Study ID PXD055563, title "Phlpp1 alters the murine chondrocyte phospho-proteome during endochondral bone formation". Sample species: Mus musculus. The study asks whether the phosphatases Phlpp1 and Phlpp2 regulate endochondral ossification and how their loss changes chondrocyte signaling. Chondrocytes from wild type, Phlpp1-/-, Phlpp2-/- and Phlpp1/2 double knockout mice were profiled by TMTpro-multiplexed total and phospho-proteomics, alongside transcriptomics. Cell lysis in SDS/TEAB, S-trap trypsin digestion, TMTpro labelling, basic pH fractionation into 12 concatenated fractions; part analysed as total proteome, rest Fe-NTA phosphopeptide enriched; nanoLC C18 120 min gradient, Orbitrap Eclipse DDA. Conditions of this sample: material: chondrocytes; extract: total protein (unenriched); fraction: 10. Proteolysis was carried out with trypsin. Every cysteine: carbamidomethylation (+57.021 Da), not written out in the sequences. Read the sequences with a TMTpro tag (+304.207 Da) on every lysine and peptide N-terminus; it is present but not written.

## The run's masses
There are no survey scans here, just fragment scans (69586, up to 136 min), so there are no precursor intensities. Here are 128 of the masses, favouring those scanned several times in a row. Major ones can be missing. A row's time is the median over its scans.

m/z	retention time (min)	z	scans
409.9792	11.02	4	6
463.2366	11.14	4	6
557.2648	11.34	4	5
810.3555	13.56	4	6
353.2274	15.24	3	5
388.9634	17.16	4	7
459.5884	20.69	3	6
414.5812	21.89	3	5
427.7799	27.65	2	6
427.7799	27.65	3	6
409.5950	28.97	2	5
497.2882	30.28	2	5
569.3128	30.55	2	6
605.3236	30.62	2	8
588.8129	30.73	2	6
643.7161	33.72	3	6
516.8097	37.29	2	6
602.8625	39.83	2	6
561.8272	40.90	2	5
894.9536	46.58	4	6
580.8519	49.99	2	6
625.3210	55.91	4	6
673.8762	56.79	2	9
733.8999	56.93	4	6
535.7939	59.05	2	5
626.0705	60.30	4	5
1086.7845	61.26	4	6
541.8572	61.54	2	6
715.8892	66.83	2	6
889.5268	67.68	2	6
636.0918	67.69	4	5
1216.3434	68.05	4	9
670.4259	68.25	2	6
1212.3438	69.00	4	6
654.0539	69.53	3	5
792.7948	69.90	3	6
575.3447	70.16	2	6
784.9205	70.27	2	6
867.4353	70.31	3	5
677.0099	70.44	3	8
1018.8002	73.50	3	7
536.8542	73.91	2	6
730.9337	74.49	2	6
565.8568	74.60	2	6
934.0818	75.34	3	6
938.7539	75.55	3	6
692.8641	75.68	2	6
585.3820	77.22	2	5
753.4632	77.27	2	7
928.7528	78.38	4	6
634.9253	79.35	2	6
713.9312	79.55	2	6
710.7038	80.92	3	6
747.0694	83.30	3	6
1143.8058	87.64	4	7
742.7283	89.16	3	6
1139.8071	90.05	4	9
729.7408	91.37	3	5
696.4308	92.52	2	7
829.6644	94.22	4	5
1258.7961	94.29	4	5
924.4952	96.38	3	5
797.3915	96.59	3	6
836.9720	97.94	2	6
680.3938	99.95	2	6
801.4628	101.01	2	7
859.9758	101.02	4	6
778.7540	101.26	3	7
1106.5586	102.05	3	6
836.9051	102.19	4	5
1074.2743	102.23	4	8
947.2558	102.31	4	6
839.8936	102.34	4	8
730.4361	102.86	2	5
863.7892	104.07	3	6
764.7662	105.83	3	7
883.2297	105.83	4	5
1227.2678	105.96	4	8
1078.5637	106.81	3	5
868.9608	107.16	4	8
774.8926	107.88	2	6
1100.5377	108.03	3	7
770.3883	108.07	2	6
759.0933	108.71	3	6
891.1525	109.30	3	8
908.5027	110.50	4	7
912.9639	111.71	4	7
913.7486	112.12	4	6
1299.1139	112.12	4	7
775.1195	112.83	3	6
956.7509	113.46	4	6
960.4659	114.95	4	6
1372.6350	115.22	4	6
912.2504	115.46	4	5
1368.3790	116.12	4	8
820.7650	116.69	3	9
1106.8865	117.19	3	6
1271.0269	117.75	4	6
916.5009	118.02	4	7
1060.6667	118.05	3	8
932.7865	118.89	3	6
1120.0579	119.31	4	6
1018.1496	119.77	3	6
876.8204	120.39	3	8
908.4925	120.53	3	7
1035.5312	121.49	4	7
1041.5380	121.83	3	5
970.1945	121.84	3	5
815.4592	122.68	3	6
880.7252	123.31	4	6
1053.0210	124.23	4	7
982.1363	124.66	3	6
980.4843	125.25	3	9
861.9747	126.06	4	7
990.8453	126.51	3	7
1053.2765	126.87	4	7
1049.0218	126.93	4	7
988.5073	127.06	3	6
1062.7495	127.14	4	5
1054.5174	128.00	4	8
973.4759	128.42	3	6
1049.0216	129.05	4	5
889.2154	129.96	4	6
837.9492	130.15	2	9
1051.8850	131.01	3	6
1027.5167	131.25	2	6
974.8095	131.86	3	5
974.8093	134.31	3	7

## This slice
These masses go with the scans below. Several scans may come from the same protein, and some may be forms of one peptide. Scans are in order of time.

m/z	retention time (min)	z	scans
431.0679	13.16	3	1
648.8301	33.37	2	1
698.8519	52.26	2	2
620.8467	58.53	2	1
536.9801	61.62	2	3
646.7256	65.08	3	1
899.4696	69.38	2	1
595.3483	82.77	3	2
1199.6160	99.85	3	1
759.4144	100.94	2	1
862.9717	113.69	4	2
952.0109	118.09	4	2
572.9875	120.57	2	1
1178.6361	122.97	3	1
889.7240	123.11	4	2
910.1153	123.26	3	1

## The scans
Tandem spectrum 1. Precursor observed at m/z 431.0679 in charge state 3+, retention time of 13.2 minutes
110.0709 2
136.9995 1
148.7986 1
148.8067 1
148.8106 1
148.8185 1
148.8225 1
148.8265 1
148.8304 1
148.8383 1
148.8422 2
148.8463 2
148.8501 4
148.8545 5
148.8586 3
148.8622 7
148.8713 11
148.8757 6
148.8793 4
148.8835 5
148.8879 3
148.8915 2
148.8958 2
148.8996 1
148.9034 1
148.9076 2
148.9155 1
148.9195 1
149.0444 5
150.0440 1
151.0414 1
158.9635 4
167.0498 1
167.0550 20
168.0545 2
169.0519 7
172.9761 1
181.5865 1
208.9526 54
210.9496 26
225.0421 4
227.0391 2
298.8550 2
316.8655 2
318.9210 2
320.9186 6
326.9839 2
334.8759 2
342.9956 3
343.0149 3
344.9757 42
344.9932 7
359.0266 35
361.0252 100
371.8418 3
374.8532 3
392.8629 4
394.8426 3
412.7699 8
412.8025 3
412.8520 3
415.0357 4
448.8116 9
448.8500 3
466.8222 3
First choice: not identified

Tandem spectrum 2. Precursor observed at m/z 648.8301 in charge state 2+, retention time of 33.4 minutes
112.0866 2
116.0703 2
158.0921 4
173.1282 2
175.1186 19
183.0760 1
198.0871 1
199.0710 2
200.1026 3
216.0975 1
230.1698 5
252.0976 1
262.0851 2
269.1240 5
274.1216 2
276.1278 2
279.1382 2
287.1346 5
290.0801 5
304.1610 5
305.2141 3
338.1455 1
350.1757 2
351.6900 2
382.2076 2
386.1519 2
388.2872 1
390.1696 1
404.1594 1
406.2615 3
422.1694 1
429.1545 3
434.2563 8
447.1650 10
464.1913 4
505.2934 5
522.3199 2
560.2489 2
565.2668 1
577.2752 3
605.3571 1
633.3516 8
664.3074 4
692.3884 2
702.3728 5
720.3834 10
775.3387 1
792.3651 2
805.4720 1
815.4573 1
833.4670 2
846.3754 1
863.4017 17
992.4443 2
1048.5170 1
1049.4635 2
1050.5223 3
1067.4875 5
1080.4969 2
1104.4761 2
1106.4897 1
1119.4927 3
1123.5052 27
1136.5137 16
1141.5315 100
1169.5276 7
First choice: EAQSICER (99%)
Explained peaks:
y1: 175.1186
y2: 304.1610
y3: 464.1913
y4: 577.2752
y5: 664.3074
y6: 792.3651
y7: 863.4017
b1: 434.2563
b2: 505.2934
b3: 633.3516
b4: 720.3834
b5: 833.4670
y1-NH3: 158.0921
y2-NH3: 287.1346
y3-NH3: 447.1650
y4-NH3: 560.2489
y6-NH3: 775.3387
y7-NH3: 846.3754
b4-H2O: 702.3728
b5-H2O: 815.4573
a1: 406.2615
a3: 605.3571
a4: 692.3884
a5: 805.4720
immonium R-NH3: 112.0866
intact tag: 305.2141

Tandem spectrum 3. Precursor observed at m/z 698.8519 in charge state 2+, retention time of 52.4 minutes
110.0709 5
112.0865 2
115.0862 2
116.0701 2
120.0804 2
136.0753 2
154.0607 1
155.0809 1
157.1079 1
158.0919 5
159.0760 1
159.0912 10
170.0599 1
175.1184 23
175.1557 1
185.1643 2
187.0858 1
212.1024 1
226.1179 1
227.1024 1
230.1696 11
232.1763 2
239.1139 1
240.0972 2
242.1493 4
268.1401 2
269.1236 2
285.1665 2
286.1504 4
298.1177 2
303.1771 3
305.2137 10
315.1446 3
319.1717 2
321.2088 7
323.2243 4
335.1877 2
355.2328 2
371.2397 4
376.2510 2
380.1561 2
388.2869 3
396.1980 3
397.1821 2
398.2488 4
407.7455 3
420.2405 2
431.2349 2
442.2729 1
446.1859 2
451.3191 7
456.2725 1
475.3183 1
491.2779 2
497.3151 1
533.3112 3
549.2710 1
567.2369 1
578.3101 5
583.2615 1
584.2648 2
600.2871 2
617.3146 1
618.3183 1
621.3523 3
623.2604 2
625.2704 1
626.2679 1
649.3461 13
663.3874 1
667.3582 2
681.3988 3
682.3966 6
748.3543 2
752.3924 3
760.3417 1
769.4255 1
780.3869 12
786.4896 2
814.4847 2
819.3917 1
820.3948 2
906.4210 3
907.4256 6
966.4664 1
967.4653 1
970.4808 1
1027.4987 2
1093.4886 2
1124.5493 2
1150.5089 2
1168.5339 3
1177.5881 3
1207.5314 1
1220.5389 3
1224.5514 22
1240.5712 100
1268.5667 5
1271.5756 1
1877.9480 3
First choice: GESAMWQQR (99%)
Explained peaks:
y1: 175.1184
y2: 303.1771
y3: 431.2349
y4: 617.3146
y5: 748.3543
y6: 819.3917
y7: 906.4210
b2: 491.2779
b3: 578.3101
b4: 649.3461
b5: 780.3869
b6: 966.4664
y1-H2O: 157.1079
y1-NH3: 158.0919
y2-H2O: 285.1665
y2-NH3: 286.1504
y4-NH3: 600.2871
a4: 621.3523
a5: 752.3924
int. MWQ: 446.1859
immonium R-NH3: 112.0865
immonium W: 159.0912
intact tag: 305.2137
b6 iso1: 967.4653

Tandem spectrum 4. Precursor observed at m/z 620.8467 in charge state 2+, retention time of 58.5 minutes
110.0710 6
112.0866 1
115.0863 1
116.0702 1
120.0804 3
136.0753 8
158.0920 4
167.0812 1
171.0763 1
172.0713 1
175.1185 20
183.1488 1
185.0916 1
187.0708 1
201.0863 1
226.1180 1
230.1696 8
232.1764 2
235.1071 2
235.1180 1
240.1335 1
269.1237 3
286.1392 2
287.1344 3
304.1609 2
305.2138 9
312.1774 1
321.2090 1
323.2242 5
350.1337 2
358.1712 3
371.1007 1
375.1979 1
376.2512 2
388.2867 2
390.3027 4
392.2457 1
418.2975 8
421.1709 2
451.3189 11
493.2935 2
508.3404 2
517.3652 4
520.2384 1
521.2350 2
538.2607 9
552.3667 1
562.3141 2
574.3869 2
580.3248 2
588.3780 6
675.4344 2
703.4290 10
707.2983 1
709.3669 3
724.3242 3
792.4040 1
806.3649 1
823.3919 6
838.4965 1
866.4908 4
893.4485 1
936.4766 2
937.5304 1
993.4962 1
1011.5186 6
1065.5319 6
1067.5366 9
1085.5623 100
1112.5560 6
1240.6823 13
First choice: IVGEYAER (99%)
Explained peaks:
y1: 175.1185
y2: 304.1609
y3: 375.1979
y4: 538.2607
y6: 724.3242
y7: 823.3919
b1: 418.2975
b2: 517.3652
b3: 574.3869
b4: 703.4290
b5: 866.4908
b6: 937.5304
y1-NH3: 158.0920
y2-NH3: 287.1344
y3-NH3: 358.1712
y4-NH3: 521.2350
y6-NH3: 707.2983
y7-NH3: 806.3649
a1: 390.3027
a4: 675.4344
a5: 838.4965
precursor: 1240.6823
int. VGE: 286.1392
int. GEY: 350.1337
int. GEYA: 421.1709
immonium R-NH3: 112.0866
immonium Y: 136.0753
intact tag: 305.2138

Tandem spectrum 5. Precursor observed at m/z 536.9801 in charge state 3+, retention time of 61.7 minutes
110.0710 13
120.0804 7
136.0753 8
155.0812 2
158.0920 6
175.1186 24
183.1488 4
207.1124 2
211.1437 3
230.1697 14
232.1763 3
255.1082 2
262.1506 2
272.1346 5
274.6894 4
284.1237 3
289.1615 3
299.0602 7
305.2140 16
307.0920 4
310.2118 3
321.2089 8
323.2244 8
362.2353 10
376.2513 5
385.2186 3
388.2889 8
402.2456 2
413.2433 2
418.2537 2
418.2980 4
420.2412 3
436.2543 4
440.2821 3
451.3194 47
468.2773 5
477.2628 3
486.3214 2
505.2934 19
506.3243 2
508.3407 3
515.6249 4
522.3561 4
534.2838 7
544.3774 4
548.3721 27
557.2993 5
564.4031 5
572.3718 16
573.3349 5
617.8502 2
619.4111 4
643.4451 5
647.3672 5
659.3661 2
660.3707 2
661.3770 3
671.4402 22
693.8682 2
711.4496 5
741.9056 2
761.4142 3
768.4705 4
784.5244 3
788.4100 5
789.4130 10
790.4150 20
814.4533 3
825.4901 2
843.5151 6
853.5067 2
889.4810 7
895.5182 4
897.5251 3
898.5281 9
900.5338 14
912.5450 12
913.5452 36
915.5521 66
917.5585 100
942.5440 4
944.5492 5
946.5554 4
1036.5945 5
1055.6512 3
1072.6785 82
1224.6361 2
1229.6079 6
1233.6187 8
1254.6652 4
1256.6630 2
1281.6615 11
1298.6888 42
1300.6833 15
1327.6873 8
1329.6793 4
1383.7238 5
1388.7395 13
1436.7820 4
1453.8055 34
First choice: none found

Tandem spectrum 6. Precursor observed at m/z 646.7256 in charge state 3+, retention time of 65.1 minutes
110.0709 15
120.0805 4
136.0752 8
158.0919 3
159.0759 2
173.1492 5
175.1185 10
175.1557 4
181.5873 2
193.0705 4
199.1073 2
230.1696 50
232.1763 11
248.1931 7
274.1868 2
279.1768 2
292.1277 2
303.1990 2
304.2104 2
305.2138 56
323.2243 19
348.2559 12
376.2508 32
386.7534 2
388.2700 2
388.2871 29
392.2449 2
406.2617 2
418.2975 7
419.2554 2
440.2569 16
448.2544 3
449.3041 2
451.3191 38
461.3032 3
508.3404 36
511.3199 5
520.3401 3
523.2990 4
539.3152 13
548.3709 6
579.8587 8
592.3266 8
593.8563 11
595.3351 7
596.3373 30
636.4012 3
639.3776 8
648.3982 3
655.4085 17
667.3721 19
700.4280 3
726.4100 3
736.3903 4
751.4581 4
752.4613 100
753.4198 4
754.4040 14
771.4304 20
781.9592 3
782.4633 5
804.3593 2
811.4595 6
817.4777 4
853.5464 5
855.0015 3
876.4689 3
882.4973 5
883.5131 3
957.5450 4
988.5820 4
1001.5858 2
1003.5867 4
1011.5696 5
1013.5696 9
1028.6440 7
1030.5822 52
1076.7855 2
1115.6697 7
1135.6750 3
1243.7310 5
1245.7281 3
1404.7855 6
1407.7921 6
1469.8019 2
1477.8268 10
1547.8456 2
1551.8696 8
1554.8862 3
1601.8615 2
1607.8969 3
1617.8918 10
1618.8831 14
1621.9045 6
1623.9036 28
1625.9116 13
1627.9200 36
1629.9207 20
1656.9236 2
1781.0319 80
First choice: AYGASKPFGK (99%)
Explained peaks:
y1: 451.3191
y2: 508.3404
y3: 655.4085
y4: 752.4613
y6++: 636.4012
y8++: 700.4280
y9++: 781.9592
b1: 376.2508
b2: 539.3152
b3: 596.3373
b4: 667.3721
b5: 754.4040
b6++: 593.8563
b5-H2O: 736.3903
a1: 348.2559
a2: 511.3199
a4: 639.3776
a5: 726.4100
int. YGA: 292.1277
int. GASK: 648.3982
immonium F: 120.0805
immonium Y: 136.0752
intact tag: 305.2138
y9++ iso1: 782.4633

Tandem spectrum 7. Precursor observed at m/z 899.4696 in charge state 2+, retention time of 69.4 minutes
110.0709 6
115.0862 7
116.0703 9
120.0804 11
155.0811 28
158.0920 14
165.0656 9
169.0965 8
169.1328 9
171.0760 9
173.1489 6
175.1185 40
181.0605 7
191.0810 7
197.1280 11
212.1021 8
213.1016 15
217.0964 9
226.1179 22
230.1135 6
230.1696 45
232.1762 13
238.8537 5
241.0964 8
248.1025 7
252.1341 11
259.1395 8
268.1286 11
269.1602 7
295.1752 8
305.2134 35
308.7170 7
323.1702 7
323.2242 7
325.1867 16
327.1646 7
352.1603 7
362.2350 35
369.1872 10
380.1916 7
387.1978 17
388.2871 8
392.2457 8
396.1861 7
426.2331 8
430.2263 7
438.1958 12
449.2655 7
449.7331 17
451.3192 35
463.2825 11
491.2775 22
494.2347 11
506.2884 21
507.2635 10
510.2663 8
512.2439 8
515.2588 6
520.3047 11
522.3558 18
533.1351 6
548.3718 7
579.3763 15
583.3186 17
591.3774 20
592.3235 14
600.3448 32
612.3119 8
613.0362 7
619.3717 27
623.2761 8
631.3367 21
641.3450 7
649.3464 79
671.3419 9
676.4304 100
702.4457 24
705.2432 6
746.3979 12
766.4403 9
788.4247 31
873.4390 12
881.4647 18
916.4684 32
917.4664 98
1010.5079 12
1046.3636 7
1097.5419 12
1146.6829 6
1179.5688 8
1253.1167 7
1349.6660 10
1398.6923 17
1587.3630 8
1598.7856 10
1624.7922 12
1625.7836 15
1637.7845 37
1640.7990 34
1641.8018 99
First choice: GSGIFDESTPVQTR (99%)
Explained peaks:
y1: 175.1185
y5: 600.3448
y7: 788.4247
y8: 917.4664
y10: 1179.5688
y12: 1349.6660
b1: 362.2350
b2: 449.2655
b3: 506.2884
b4: 619.3717
b5: 766.4403
b6: 881.4647
b7: 1010.5079
b8: 1097.5419
y1-NH3: 158.0920
y2-NH3: 259.1395
y3-NH3: 387.1978
y5-NH3: 583.3186
a4: 591.3774
int. PVQ: 325.1867
int. TPVQ: 426.2331
immonium F: 120.0804
intact tag: 305.2134

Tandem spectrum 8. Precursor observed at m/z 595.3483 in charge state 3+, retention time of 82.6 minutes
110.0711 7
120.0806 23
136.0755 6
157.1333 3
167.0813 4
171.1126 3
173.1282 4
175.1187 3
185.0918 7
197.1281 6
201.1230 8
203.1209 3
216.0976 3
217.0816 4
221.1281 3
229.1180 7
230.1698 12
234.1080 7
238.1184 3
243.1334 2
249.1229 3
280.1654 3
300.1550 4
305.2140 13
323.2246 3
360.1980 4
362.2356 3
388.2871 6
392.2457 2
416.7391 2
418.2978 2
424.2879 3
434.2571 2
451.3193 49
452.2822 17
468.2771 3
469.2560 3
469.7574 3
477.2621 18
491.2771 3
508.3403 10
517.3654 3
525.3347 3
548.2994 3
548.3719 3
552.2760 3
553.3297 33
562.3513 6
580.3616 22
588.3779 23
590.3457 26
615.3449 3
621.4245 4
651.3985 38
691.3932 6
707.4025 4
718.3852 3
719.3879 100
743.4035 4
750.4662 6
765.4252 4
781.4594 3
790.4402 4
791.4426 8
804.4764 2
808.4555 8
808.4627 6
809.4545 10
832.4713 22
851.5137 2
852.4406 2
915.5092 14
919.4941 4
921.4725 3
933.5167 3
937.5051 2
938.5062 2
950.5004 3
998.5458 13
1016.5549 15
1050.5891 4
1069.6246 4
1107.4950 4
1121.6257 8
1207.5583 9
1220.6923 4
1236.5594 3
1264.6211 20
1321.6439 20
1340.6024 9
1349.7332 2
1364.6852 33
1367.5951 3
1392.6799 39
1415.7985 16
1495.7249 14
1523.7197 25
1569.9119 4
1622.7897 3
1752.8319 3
First choice: GDLELTTVAEK (99%)
Explained peaks:
y1: 451.3193
y2: 580.3616
y3: 651.3985
y4: 750.4662
y5: 851.5137
b1: 362.2356
b2: 477.2621
b3: 590.3457
b4: 719.3879
b5: 832.4713
b6: 933.5167
b6-H2O: 915.5092
b7-H2O: 1016.5549
a3: 562.3513
a4: 691.3932
a5: 804.4764
int. VAE: 300.1550
intact tag: 305.2140

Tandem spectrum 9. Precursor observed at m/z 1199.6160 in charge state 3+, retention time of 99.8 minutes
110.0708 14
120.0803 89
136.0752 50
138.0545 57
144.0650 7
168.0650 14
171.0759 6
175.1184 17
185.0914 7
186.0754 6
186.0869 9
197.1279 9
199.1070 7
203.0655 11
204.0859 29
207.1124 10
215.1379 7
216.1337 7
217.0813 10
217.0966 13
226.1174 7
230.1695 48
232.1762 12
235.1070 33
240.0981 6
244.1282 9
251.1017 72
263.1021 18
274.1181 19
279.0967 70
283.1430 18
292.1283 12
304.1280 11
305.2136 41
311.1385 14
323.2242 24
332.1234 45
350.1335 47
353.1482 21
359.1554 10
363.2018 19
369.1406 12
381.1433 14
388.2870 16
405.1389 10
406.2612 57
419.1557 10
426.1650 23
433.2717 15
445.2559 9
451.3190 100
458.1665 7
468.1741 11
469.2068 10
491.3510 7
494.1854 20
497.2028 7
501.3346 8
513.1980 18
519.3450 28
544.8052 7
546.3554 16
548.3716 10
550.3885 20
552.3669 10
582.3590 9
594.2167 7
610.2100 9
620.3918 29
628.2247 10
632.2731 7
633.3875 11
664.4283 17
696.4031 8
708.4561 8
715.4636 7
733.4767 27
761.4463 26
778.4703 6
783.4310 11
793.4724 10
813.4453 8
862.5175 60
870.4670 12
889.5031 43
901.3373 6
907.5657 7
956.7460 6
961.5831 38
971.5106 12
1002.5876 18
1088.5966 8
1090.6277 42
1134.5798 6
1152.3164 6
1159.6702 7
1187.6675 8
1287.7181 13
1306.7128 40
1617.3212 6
First choice: QLSQQLN(deam)GLVSESTSYINGEGLTSSNMK isolated at M+2 (90%)
Explained peaks:
y1: 451.3190
y2: 582.3590
y3: 696.4031
y4: 783.4310
y5: 870.4670
y6: 971.5106
b1: 433.2717
b2: 546.3554
b3: 633.3875
b4: 761.4463
b5: 889.5031
b6: 1002.5876
b9: 1287.7181
immonium Y: 136.0752
intact tag: 305.2136

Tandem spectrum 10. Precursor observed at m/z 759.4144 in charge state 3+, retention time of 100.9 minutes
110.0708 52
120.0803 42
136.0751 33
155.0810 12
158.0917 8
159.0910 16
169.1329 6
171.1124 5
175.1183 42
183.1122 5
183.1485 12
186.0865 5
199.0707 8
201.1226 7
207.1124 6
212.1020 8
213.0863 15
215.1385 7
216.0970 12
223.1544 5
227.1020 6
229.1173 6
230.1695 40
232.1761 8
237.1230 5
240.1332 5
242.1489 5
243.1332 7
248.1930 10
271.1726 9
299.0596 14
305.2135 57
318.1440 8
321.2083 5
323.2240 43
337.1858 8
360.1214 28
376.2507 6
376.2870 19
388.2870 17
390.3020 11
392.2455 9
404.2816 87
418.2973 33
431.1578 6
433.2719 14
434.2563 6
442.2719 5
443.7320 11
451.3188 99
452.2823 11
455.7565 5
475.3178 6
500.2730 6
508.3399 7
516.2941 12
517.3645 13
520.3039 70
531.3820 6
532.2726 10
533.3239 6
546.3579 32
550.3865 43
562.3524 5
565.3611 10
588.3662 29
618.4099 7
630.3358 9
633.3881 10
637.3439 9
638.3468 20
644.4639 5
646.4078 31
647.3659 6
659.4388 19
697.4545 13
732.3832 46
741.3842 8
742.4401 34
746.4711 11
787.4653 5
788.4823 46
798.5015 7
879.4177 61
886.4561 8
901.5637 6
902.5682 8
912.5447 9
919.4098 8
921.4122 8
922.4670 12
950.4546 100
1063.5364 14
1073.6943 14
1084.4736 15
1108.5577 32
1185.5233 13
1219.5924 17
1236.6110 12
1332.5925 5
First choice: SQPDM(ox)AIMAVNTFVK (99%)
Explained peaks:
y1: 451.3188
y2: 550.3865
y3: 697.4545
y4: 798.5015
y5: 912.5447
b1: 392.2455
b2: 520.3039
b4: 732.3832
b5: 879.4177
b6: 950.4546
b7: 1063.5364
b6-CH4SO: 886.4561
int. PDM(ox): 360.1214
int. PDM(ox)A: 431.1578
immonium F: 120.0803
intact tag: 305.2135
Likely co-fragmented peptide: VPSPGISFTYCENPMIR, 3+, precursor 758.05. Ions: y1 175.1183, y4 516.2941, b3 588.3662, y5 630.3358, b5 742.4401, y7 919.4098

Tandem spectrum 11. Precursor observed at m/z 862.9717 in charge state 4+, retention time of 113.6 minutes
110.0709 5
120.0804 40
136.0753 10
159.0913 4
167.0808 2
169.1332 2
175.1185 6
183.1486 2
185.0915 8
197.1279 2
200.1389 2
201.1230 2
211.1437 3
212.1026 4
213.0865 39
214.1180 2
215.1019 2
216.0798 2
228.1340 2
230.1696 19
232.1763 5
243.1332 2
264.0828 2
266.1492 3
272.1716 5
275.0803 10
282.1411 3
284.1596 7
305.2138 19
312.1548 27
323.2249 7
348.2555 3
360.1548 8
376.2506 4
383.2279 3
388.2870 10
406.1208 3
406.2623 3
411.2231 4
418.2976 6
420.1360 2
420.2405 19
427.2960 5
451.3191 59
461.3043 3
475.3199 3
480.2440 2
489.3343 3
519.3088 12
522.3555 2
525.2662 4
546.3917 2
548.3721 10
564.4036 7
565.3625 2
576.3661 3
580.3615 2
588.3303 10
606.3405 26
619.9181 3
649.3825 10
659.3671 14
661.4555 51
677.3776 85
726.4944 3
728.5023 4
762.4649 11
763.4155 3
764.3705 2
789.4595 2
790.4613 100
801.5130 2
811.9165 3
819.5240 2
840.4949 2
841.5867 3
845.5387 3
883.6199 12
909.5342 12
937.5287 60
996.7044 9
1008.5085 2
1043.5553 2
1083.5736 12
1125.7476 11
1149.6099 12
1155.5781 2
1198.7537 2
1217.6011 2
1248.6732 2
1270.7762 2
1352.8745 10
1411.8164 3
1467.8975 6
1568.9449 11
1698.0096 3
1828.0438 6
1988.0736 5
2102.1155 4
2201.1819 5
First choice: DVSALFPDVVNCMQTDNLELKK (99%)
Explained peaks:
y1: 451.3191
y2: 883.6199
y3: 996.7044
y4: 1125.7476
y5++: 619.9181
y6: 1352.8745
y7: 1467.8975
y8: 1568.9449
y10: 1828.0438
y11: 1988.0736
y12: 2102.1155
y13: 2201.1819
b1: 420.2405
b2: 519.3088
b3: 606.3405
b4: 677.3776
b5: 790.4613
b6: 937.5287
b8: 1149.6099
b9: 1248.6732
y9-NH3++: 840.4949
b3-H2O: 588.3303
b4-H2O: 659.3671
a4: 649.3825
a5: 762.4649
a6: 909.5342
int. PD-CO: 185.0915
int. NL-CO: 200.1389
int. PD: 213.0865
int. VN: 214.1180
int. DV: 215.1019
int. NL: 228.1340
int. LE: 243.1332
int. NC: 275.0803
int. PDV: 312.1548
int. FPD: 360.1548
int. NCM: 406.1208
int. PDVV: 411.2231
int. CMQ: 420.1360
int. PDVVN: 525.2662
int. LK: 546.3917
immonium F: 120.0804
intact tag: 305.2138

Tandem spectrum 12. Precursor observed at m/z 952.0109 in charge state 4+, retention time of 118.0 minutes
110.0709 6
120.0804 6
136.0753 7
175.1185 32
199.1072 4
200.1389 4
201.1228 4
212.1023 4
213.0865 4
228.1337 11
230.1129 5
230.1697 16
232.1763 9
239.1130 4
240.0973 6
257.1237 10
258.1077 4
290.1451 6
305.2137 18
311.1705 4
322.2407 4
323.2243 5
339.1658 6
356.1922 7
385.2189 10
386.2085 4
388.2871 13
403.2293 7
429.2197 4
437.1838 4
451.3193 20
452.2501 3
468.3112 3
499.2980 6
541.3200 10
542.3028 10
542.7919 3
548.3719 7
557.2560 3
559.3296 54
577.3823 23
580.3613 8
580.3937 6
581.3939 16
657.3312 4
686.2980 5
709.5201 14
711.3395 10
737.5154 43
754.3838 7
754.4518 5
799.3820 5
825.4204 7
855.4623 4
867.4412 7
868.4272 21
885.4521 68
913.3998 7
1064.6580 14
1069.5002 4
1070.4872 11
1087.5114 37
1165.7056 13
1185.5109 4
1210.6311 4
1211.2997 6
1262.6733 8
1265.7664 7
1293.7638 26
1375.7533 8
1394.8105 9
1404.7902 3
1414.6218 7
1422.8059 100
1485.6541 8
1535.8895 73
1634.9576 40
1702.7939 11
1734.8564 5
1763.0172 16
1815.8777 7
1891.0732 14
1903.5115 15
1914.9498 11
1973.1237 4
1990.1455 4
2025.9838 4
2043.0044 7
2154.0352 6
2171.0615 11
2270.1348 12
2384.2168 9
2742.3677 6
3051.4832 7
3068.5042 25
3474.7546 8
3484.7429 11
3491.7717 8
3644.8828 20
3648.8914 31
First choice: KPTETQELVQQVLSLATQDSDNPDLRDR (99%)
Explained peaks:
y1: 175.1185
y2: 290.1451
y4: 559.3296
y6++: 386.2085
y7: 885.4521
y9: 1087.5114
y15: 1702.7939
y16: 1815.8777
y17: 1914.9498
y18: 2043.0044
y19: 2171.0615
y20: 2270.1348
y27: 3068.5042
b1: 737.5154
b3++: 468.3112
b4: 1064.6580
b5: 1165.7056
b6: 1293.7638
b7: 1422.8059
b8: 1535.8895
b9: 1634.9576
b10: 1763.0172
b11: 1891.0732
b12: 1990.1455
y3-NH3: 429.2197
y4-H2O: 541.3200
y4-NH3: 542.3028
y5-NH3: 657.3312
y6-NH3: 754.3838
y7-H2O: 867.4412
y7-NH3: 868.4272
y9-H2O: 1069.5002
y9-NH3: 1070.4872
y10-NH3: 1185.5109
y12-NH3: 1414.6218
y13-NH3: 1485.6541
y14-H2O++: 799.3820
y18-NH3: 2025.9838
y19-NH3: 2154.0352
y27-NH3: 3051.4832
b7-H2O: 1404.7902
b12-NH3: 1973.1237
a1: 709.5201
a6: 1265.7664
a7: 1394.8105
int. PT: 199.1072
int. VQ-CO: 200.1389
int. LS: 201.1228
int. NP: 212.1023
int. PD: 213.0865
int. VQ: 228.1337
int. TQ: 230.1129
int. QE-H2O: 240.0973
int. QQ: 257.1237
int. QE: 258.1077
int. VQQ: 356.1922
int. DLR: 385.2189
int. PTETQ: 557.2560
int. PTETQE: 686.2980
intact tag: 305.2137

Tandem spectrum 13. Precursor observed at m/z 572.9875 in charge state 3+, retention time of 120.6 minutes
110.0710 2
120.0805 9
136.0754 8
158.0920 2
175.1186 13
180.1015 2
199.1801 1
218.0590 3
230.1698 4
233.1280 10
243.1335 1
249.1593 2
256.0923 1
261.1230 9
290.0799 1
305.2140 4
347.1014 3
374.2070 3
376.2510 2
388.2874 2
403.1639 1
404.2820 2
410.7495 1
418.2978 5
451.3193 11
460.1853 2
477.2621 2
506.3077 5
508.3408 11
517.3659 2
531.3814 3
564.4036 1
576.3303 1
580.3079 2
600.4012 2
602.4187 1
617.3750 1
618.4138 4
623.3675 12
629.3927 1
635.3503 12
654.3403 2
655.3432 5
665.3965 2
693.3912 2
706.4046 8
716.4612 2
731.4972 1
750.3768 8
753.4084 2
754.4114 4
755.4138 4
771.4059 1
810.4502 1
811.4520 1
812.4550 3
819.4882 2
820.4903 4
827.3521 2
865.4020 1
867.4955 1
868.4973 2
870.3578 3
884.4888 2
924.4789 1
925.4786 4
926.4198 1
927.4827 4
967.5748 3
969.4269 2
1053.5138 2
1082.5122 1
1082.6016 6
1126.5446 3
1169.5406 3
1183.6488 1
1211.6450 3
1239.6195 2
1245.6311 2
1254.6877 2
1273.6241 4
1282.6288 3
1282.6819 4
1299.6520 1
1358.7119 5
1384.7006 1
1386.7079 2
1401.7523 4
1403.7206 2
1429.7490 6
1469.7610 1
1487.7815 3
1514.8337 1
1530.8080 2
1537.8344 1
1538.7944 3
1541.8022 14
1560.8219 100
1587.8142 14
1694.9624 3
First choice: LLSLVDDEAFIR with a sodium ion in place of a proton (+21.982 Da) (unlocalised) (90%)
Explained peaks:
y1: 175.1186
y4: 506.3077
y5: 635.3503
y6: 750.3768
y11: 1299.6520
b1: 418.2978
b2: 531.3814
b3: 618.4138
b4: 731.4972
b6: 967.5748
b7: 1082.6016
b8: 1211.6450
b9: 1282.6819
b10: 1429.7490
y1-NH3: 158.0920
y7-NH3: 870.3578
y8-NH3: 969.4269
y9-NH3: 1082.5122
y10-NH3: 1169.5406
y11-NH3: 1282.6288
b3-H2O: 600.4012
a8: 1183.6488
a9: 1254.6877
a10: 1401.7523
immonium F: 120.0805
intact tag: 305.2140

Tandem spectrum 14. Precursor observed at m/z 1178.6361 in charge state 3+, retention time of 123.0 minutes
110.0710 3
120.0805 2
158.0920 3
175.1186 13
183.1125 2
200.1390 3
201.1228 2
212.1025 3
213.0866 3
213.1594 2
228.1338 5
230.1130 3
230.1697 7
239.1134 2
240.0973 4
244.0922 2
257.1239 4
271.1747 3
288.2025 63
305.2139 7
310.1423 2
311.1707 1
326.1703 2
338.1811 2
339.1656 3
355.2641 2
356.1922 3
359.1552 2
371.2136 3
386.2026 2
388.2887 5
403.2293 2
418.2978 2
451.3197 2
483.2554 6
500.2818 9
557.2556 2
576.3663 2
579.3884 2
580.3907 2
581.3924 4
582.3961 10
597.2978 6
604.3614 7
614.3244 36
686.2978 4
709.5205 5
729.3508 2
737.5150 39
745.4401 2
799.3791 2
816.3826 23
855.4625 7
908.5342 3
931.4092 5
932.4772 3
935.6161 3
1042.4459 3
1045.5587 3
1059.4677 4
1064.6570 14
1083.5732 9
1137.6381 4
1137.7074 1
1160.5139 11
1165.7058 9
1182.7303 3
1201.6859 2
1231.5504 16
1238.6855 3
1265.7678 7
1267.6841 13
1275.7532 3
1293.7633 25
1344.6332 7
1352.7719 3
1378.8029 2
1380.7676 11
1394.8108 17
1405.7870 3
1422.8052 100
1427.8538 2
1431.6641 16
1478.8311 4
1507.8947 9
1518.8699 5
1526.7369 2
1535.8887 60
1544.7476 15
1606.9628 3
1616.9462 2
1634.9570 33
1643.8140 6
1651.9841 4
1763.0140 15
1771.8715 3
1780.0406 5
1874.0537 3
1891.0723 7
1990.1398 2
Relative to scan 12, this peptide measures about 271.13 Da lighter. The peaks in common include that scan's b6, b7, b8, b9, b10, b11, b12 and y1. Moved by the same mass: that scan's y4 to 288.2025 (y2 here), y7 to 614.3244 (y5 here), y9 to 816.3826 (y7 here), y15 to 1431.6641 (y13 here), y16 to 1544.7476 (y14 here).
First choice: KPTETQELVQQVLSLATQDSDNPDLR (99%)
Explained peaks:
y1: 175.1186
y2: 288.2025
y3: 403.2293
y4: 500.2818
y5: 614.3244
y6: 729.3508
y7: 816.3826
y8: 931.4092
y9: 1059.4677
y10: 1160.5139
y11: 1231.5504
y12: 1344.6332
y13: 1431.6641
y14: 1544.7476
y15: 1643.8140
y16: 1771.8715
b1: 737.5150
b3: 935.6161
b4: 1064.6570
b5: 1165.7058
b6: 1293.7633
b7: 1422.8052
b8: 1535.8887
b9: 1634.9570
b10: 1763.0140
b11: 1891.0723
b12: 1990.1398
y1-NH3: 158.0920
y2-NH3: 271.1747
y3-NH3: 386.2026
y4-NH3: 483.2554
y5-NH3: 597.2978
y9-NH3: 1042.4459
y14-H2O: 1526.7369
b6-H2O: 1275.7532
b7-NH3: 1405.7870
b8-NH3: 1518.8699
b9-H2O: 1616.9462
b11-NH3: 1874.0537
a1: 709.5205
a5: 1137.7074
a6: 1265.7678
a7: 1394.8108
a8: 1507.8947
a9: 1606.9628
int. LS-H2O: 183.1125
int. VQ-CO: 200.1390
int. LS: 201.1228
int. NP: 212.1025
int. PD: 213.0866
int. LV: 213.1594
int. VQ: 228.1338
int. TQ: 230.1130
int. QD: 244.0922
int. QQ: 257.1239
int. PDL: 326.1703
int. VQQ: 356.1922
int. ETQ: 359.1552
int. PTETQ: 557.2556
int. PTETQE: 686.2978
intact tag: 305.2139

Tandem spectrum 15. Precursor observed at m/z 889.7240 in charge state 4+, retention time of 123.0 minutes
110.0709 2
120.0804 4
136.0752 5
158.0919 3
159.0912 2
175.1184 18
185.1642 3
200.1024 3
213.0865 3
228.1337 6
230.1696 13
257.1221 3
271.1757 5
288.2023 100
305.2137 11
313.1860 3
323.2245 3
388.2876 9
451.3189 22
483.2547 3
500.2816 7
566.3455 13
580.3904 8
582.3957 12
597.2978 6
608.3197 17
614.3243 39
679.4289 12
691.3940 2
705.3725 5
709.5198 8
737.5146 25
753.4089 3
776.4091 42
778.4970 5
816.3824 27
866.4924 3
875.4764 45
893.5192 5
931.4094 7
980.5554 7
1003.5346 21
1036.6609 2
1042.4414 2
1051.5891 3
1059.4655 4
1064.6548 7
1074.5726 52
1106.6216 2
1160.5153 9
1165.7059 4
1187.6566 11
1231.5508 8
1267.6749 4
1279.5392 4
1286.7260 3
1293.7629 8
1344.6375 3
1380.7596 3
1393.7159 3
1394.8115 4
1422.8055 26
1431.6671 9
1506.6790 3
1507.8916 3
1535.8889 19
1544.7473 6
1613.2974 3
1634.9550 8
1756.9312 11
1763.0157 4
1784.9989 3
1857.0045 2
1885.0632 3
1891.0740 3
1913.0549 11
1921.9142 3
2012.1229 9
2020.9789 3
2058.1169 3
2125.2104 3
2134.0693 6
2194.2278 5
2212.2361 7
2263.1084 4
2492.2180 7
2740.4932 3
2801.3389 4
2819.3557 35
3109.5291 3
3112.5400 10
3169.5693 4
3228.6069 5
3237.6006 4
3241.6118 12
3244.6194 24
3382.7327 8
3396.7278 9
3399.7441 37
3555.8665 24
First choice: unassigned

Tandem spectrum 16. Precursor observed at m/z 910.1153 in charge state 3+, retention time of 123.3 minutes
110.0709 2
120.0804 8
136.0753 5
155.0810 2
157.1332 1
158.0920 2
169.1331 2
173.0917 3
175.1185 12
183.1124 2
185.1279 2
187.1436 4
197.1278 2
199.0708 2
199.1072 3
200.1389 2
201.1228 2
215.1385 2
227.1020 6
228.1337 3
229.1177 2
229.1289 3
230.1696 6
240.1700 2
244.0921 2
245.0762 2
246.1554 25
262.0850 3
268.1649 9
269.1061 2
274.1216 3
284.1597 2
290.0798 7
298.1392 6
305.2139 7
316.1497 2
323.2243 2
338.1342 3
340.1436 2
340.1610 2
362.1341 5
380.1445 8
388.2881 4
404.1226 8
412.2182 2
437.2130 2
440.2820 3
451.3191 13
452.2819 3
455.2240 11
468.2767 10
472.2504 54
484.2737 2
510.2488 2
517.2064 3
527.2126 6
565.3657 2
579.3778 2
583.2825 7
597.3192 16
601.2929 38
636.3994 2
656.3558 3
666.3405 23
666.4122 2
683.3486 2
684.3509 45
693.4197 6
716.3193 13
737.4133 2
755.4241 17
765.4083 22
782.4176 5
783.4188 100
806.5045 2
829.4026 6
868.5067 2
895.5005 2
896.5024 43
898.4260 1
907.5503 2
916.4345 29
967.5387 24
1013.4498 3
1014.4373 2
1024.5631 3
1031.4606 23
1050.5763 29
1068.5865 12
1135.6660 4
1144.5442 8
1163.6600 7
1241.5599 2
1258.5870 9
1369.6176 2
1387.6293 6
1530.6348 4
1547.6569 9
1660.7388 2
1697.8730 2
First choice: YESVIATLCENLDSLDEPEAR (99%)
Explained peaks:
y1: 175.1185
y2: 246.1554
y4: 472.2504
y5: 601.2929
y6: 716.3193
y7: 829.4026
y8: 916.4345
y9: 1031.4606
y10: 1144.5442
y11: 1258.5870
y12: 1387.6293
y13: 1547.6569
y14: 1660.7388
b1: 468.2767
b2: 597.3192
b3: 684.3509
b4: 783.4188
b5: 896.5024
b6: 967.5387
b7: 1068.5865
b12: 1697.8730
y1-NH3: 158.0920
y2-NH3: 229.1289
y4-NH3: 455.2240
y5-H2O: 583.2825
y8-H2O: 898.4260
y9-H2O: 1013.4498
y9-NH3: 1014.4373
y11-NH3: 1241.5599
y12-H2O: 1369.6176
y13-NH3: 1530.6348
b3-H2O: 666.3405
b4-H2O: 765.4083
b7-H2O: 1050.5763
b8-H2O: 1163.6600
a1: 440.2820
a3: 656.3558
a4: 755.4241
a5: 868.5067
int. AT-H2O: 155.0810
int. IA-CO: 157.1332
int. AT: 173.0917
int. SL-H2O: 183.1124
int. IA: 185.1279
int. TL-CO: 187.1436
int. TL-H2O: 197.1278
int. EP-CO: 199.1072
int. NL-CO: 200.1389
int. SL: 201.1228
int. TL: 215.1385
int. EP: 227.1020
int. NL: 228.1337
int. LD: 229.1177
int. EN: 244.0921
int. DE: 245.0762
int. CE-CO: 262.0850
int. LC: 274.1216
int. CE: 290.0798
int. PEA: 298.1392
int. ESV: 316.1497
int. CEN: 404.1226
int. LCEN: 517.2064
immonium Y: 136.0753
intact tag: 305.2139

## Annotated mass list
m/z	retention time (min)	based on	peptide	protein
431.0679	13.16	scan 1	unknown	-
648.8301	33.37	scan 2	EAQSICER	Ap1b1 (or a close relative)
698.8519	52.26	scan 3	GESAMWQQR	Golga2
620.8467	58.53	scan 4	IVGEYAER	Ap1b1 (or a close relative)
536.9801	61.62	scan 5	unknown	-
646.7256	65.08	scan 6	AYGASKPFGK	Rpa1
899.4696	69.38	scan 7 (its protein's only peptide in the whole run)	GSGIFDESTPVQTR	Jpt2 (rests on one peptide)
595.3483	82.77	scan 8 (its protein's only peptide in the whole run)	GDLELTTVAEK	Clip2 (rests on one peptide)
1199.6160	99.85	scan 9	QLSQQLN(deam)GLVSESTSYINGEGLTSSNMK isolated at M+2	Golga2
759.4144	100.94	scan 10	SQPDM(ox)AIMAVNTFVK	Ap1b1
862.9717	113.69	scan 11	DVSALFPDVVNCMQTDNLELKK	Ap1b1
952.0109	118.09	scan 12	KPTETQELVQQVLSLATQDSDNPDLRDR	Ap1b1
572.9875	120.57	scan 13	LLSLVDDEAFIR and a sodium ion in place of a proton (+21.982 Da), position not fixed by the fragments	Pygb
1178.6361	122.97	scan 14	KPTETQELVQQVLSLATQDSDNPDLR	Ap1b1
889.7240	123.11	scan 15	unknown	-
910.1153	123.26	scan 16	YESVIATLCENLDSLDEPEAR	Ap1b1

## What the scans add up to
- Scans 2, 4, 10, 11, 12, 14 and 16: 7 peptides of AP-1 complex subunit beta-1 (Ap1b1, O35643). These scans cover residues 46-67, 79-93, 236-243, 425-445, 451-458 and 495-522 of its 943 residues. 2 of the peptides could also come from a close relative.
- Scans 3 and 9: 2 peptides of Golgin subfamily A member 2 (Golga2, Q921M4). These scans cover residues 126-153 and 402-410 of its 999 residues.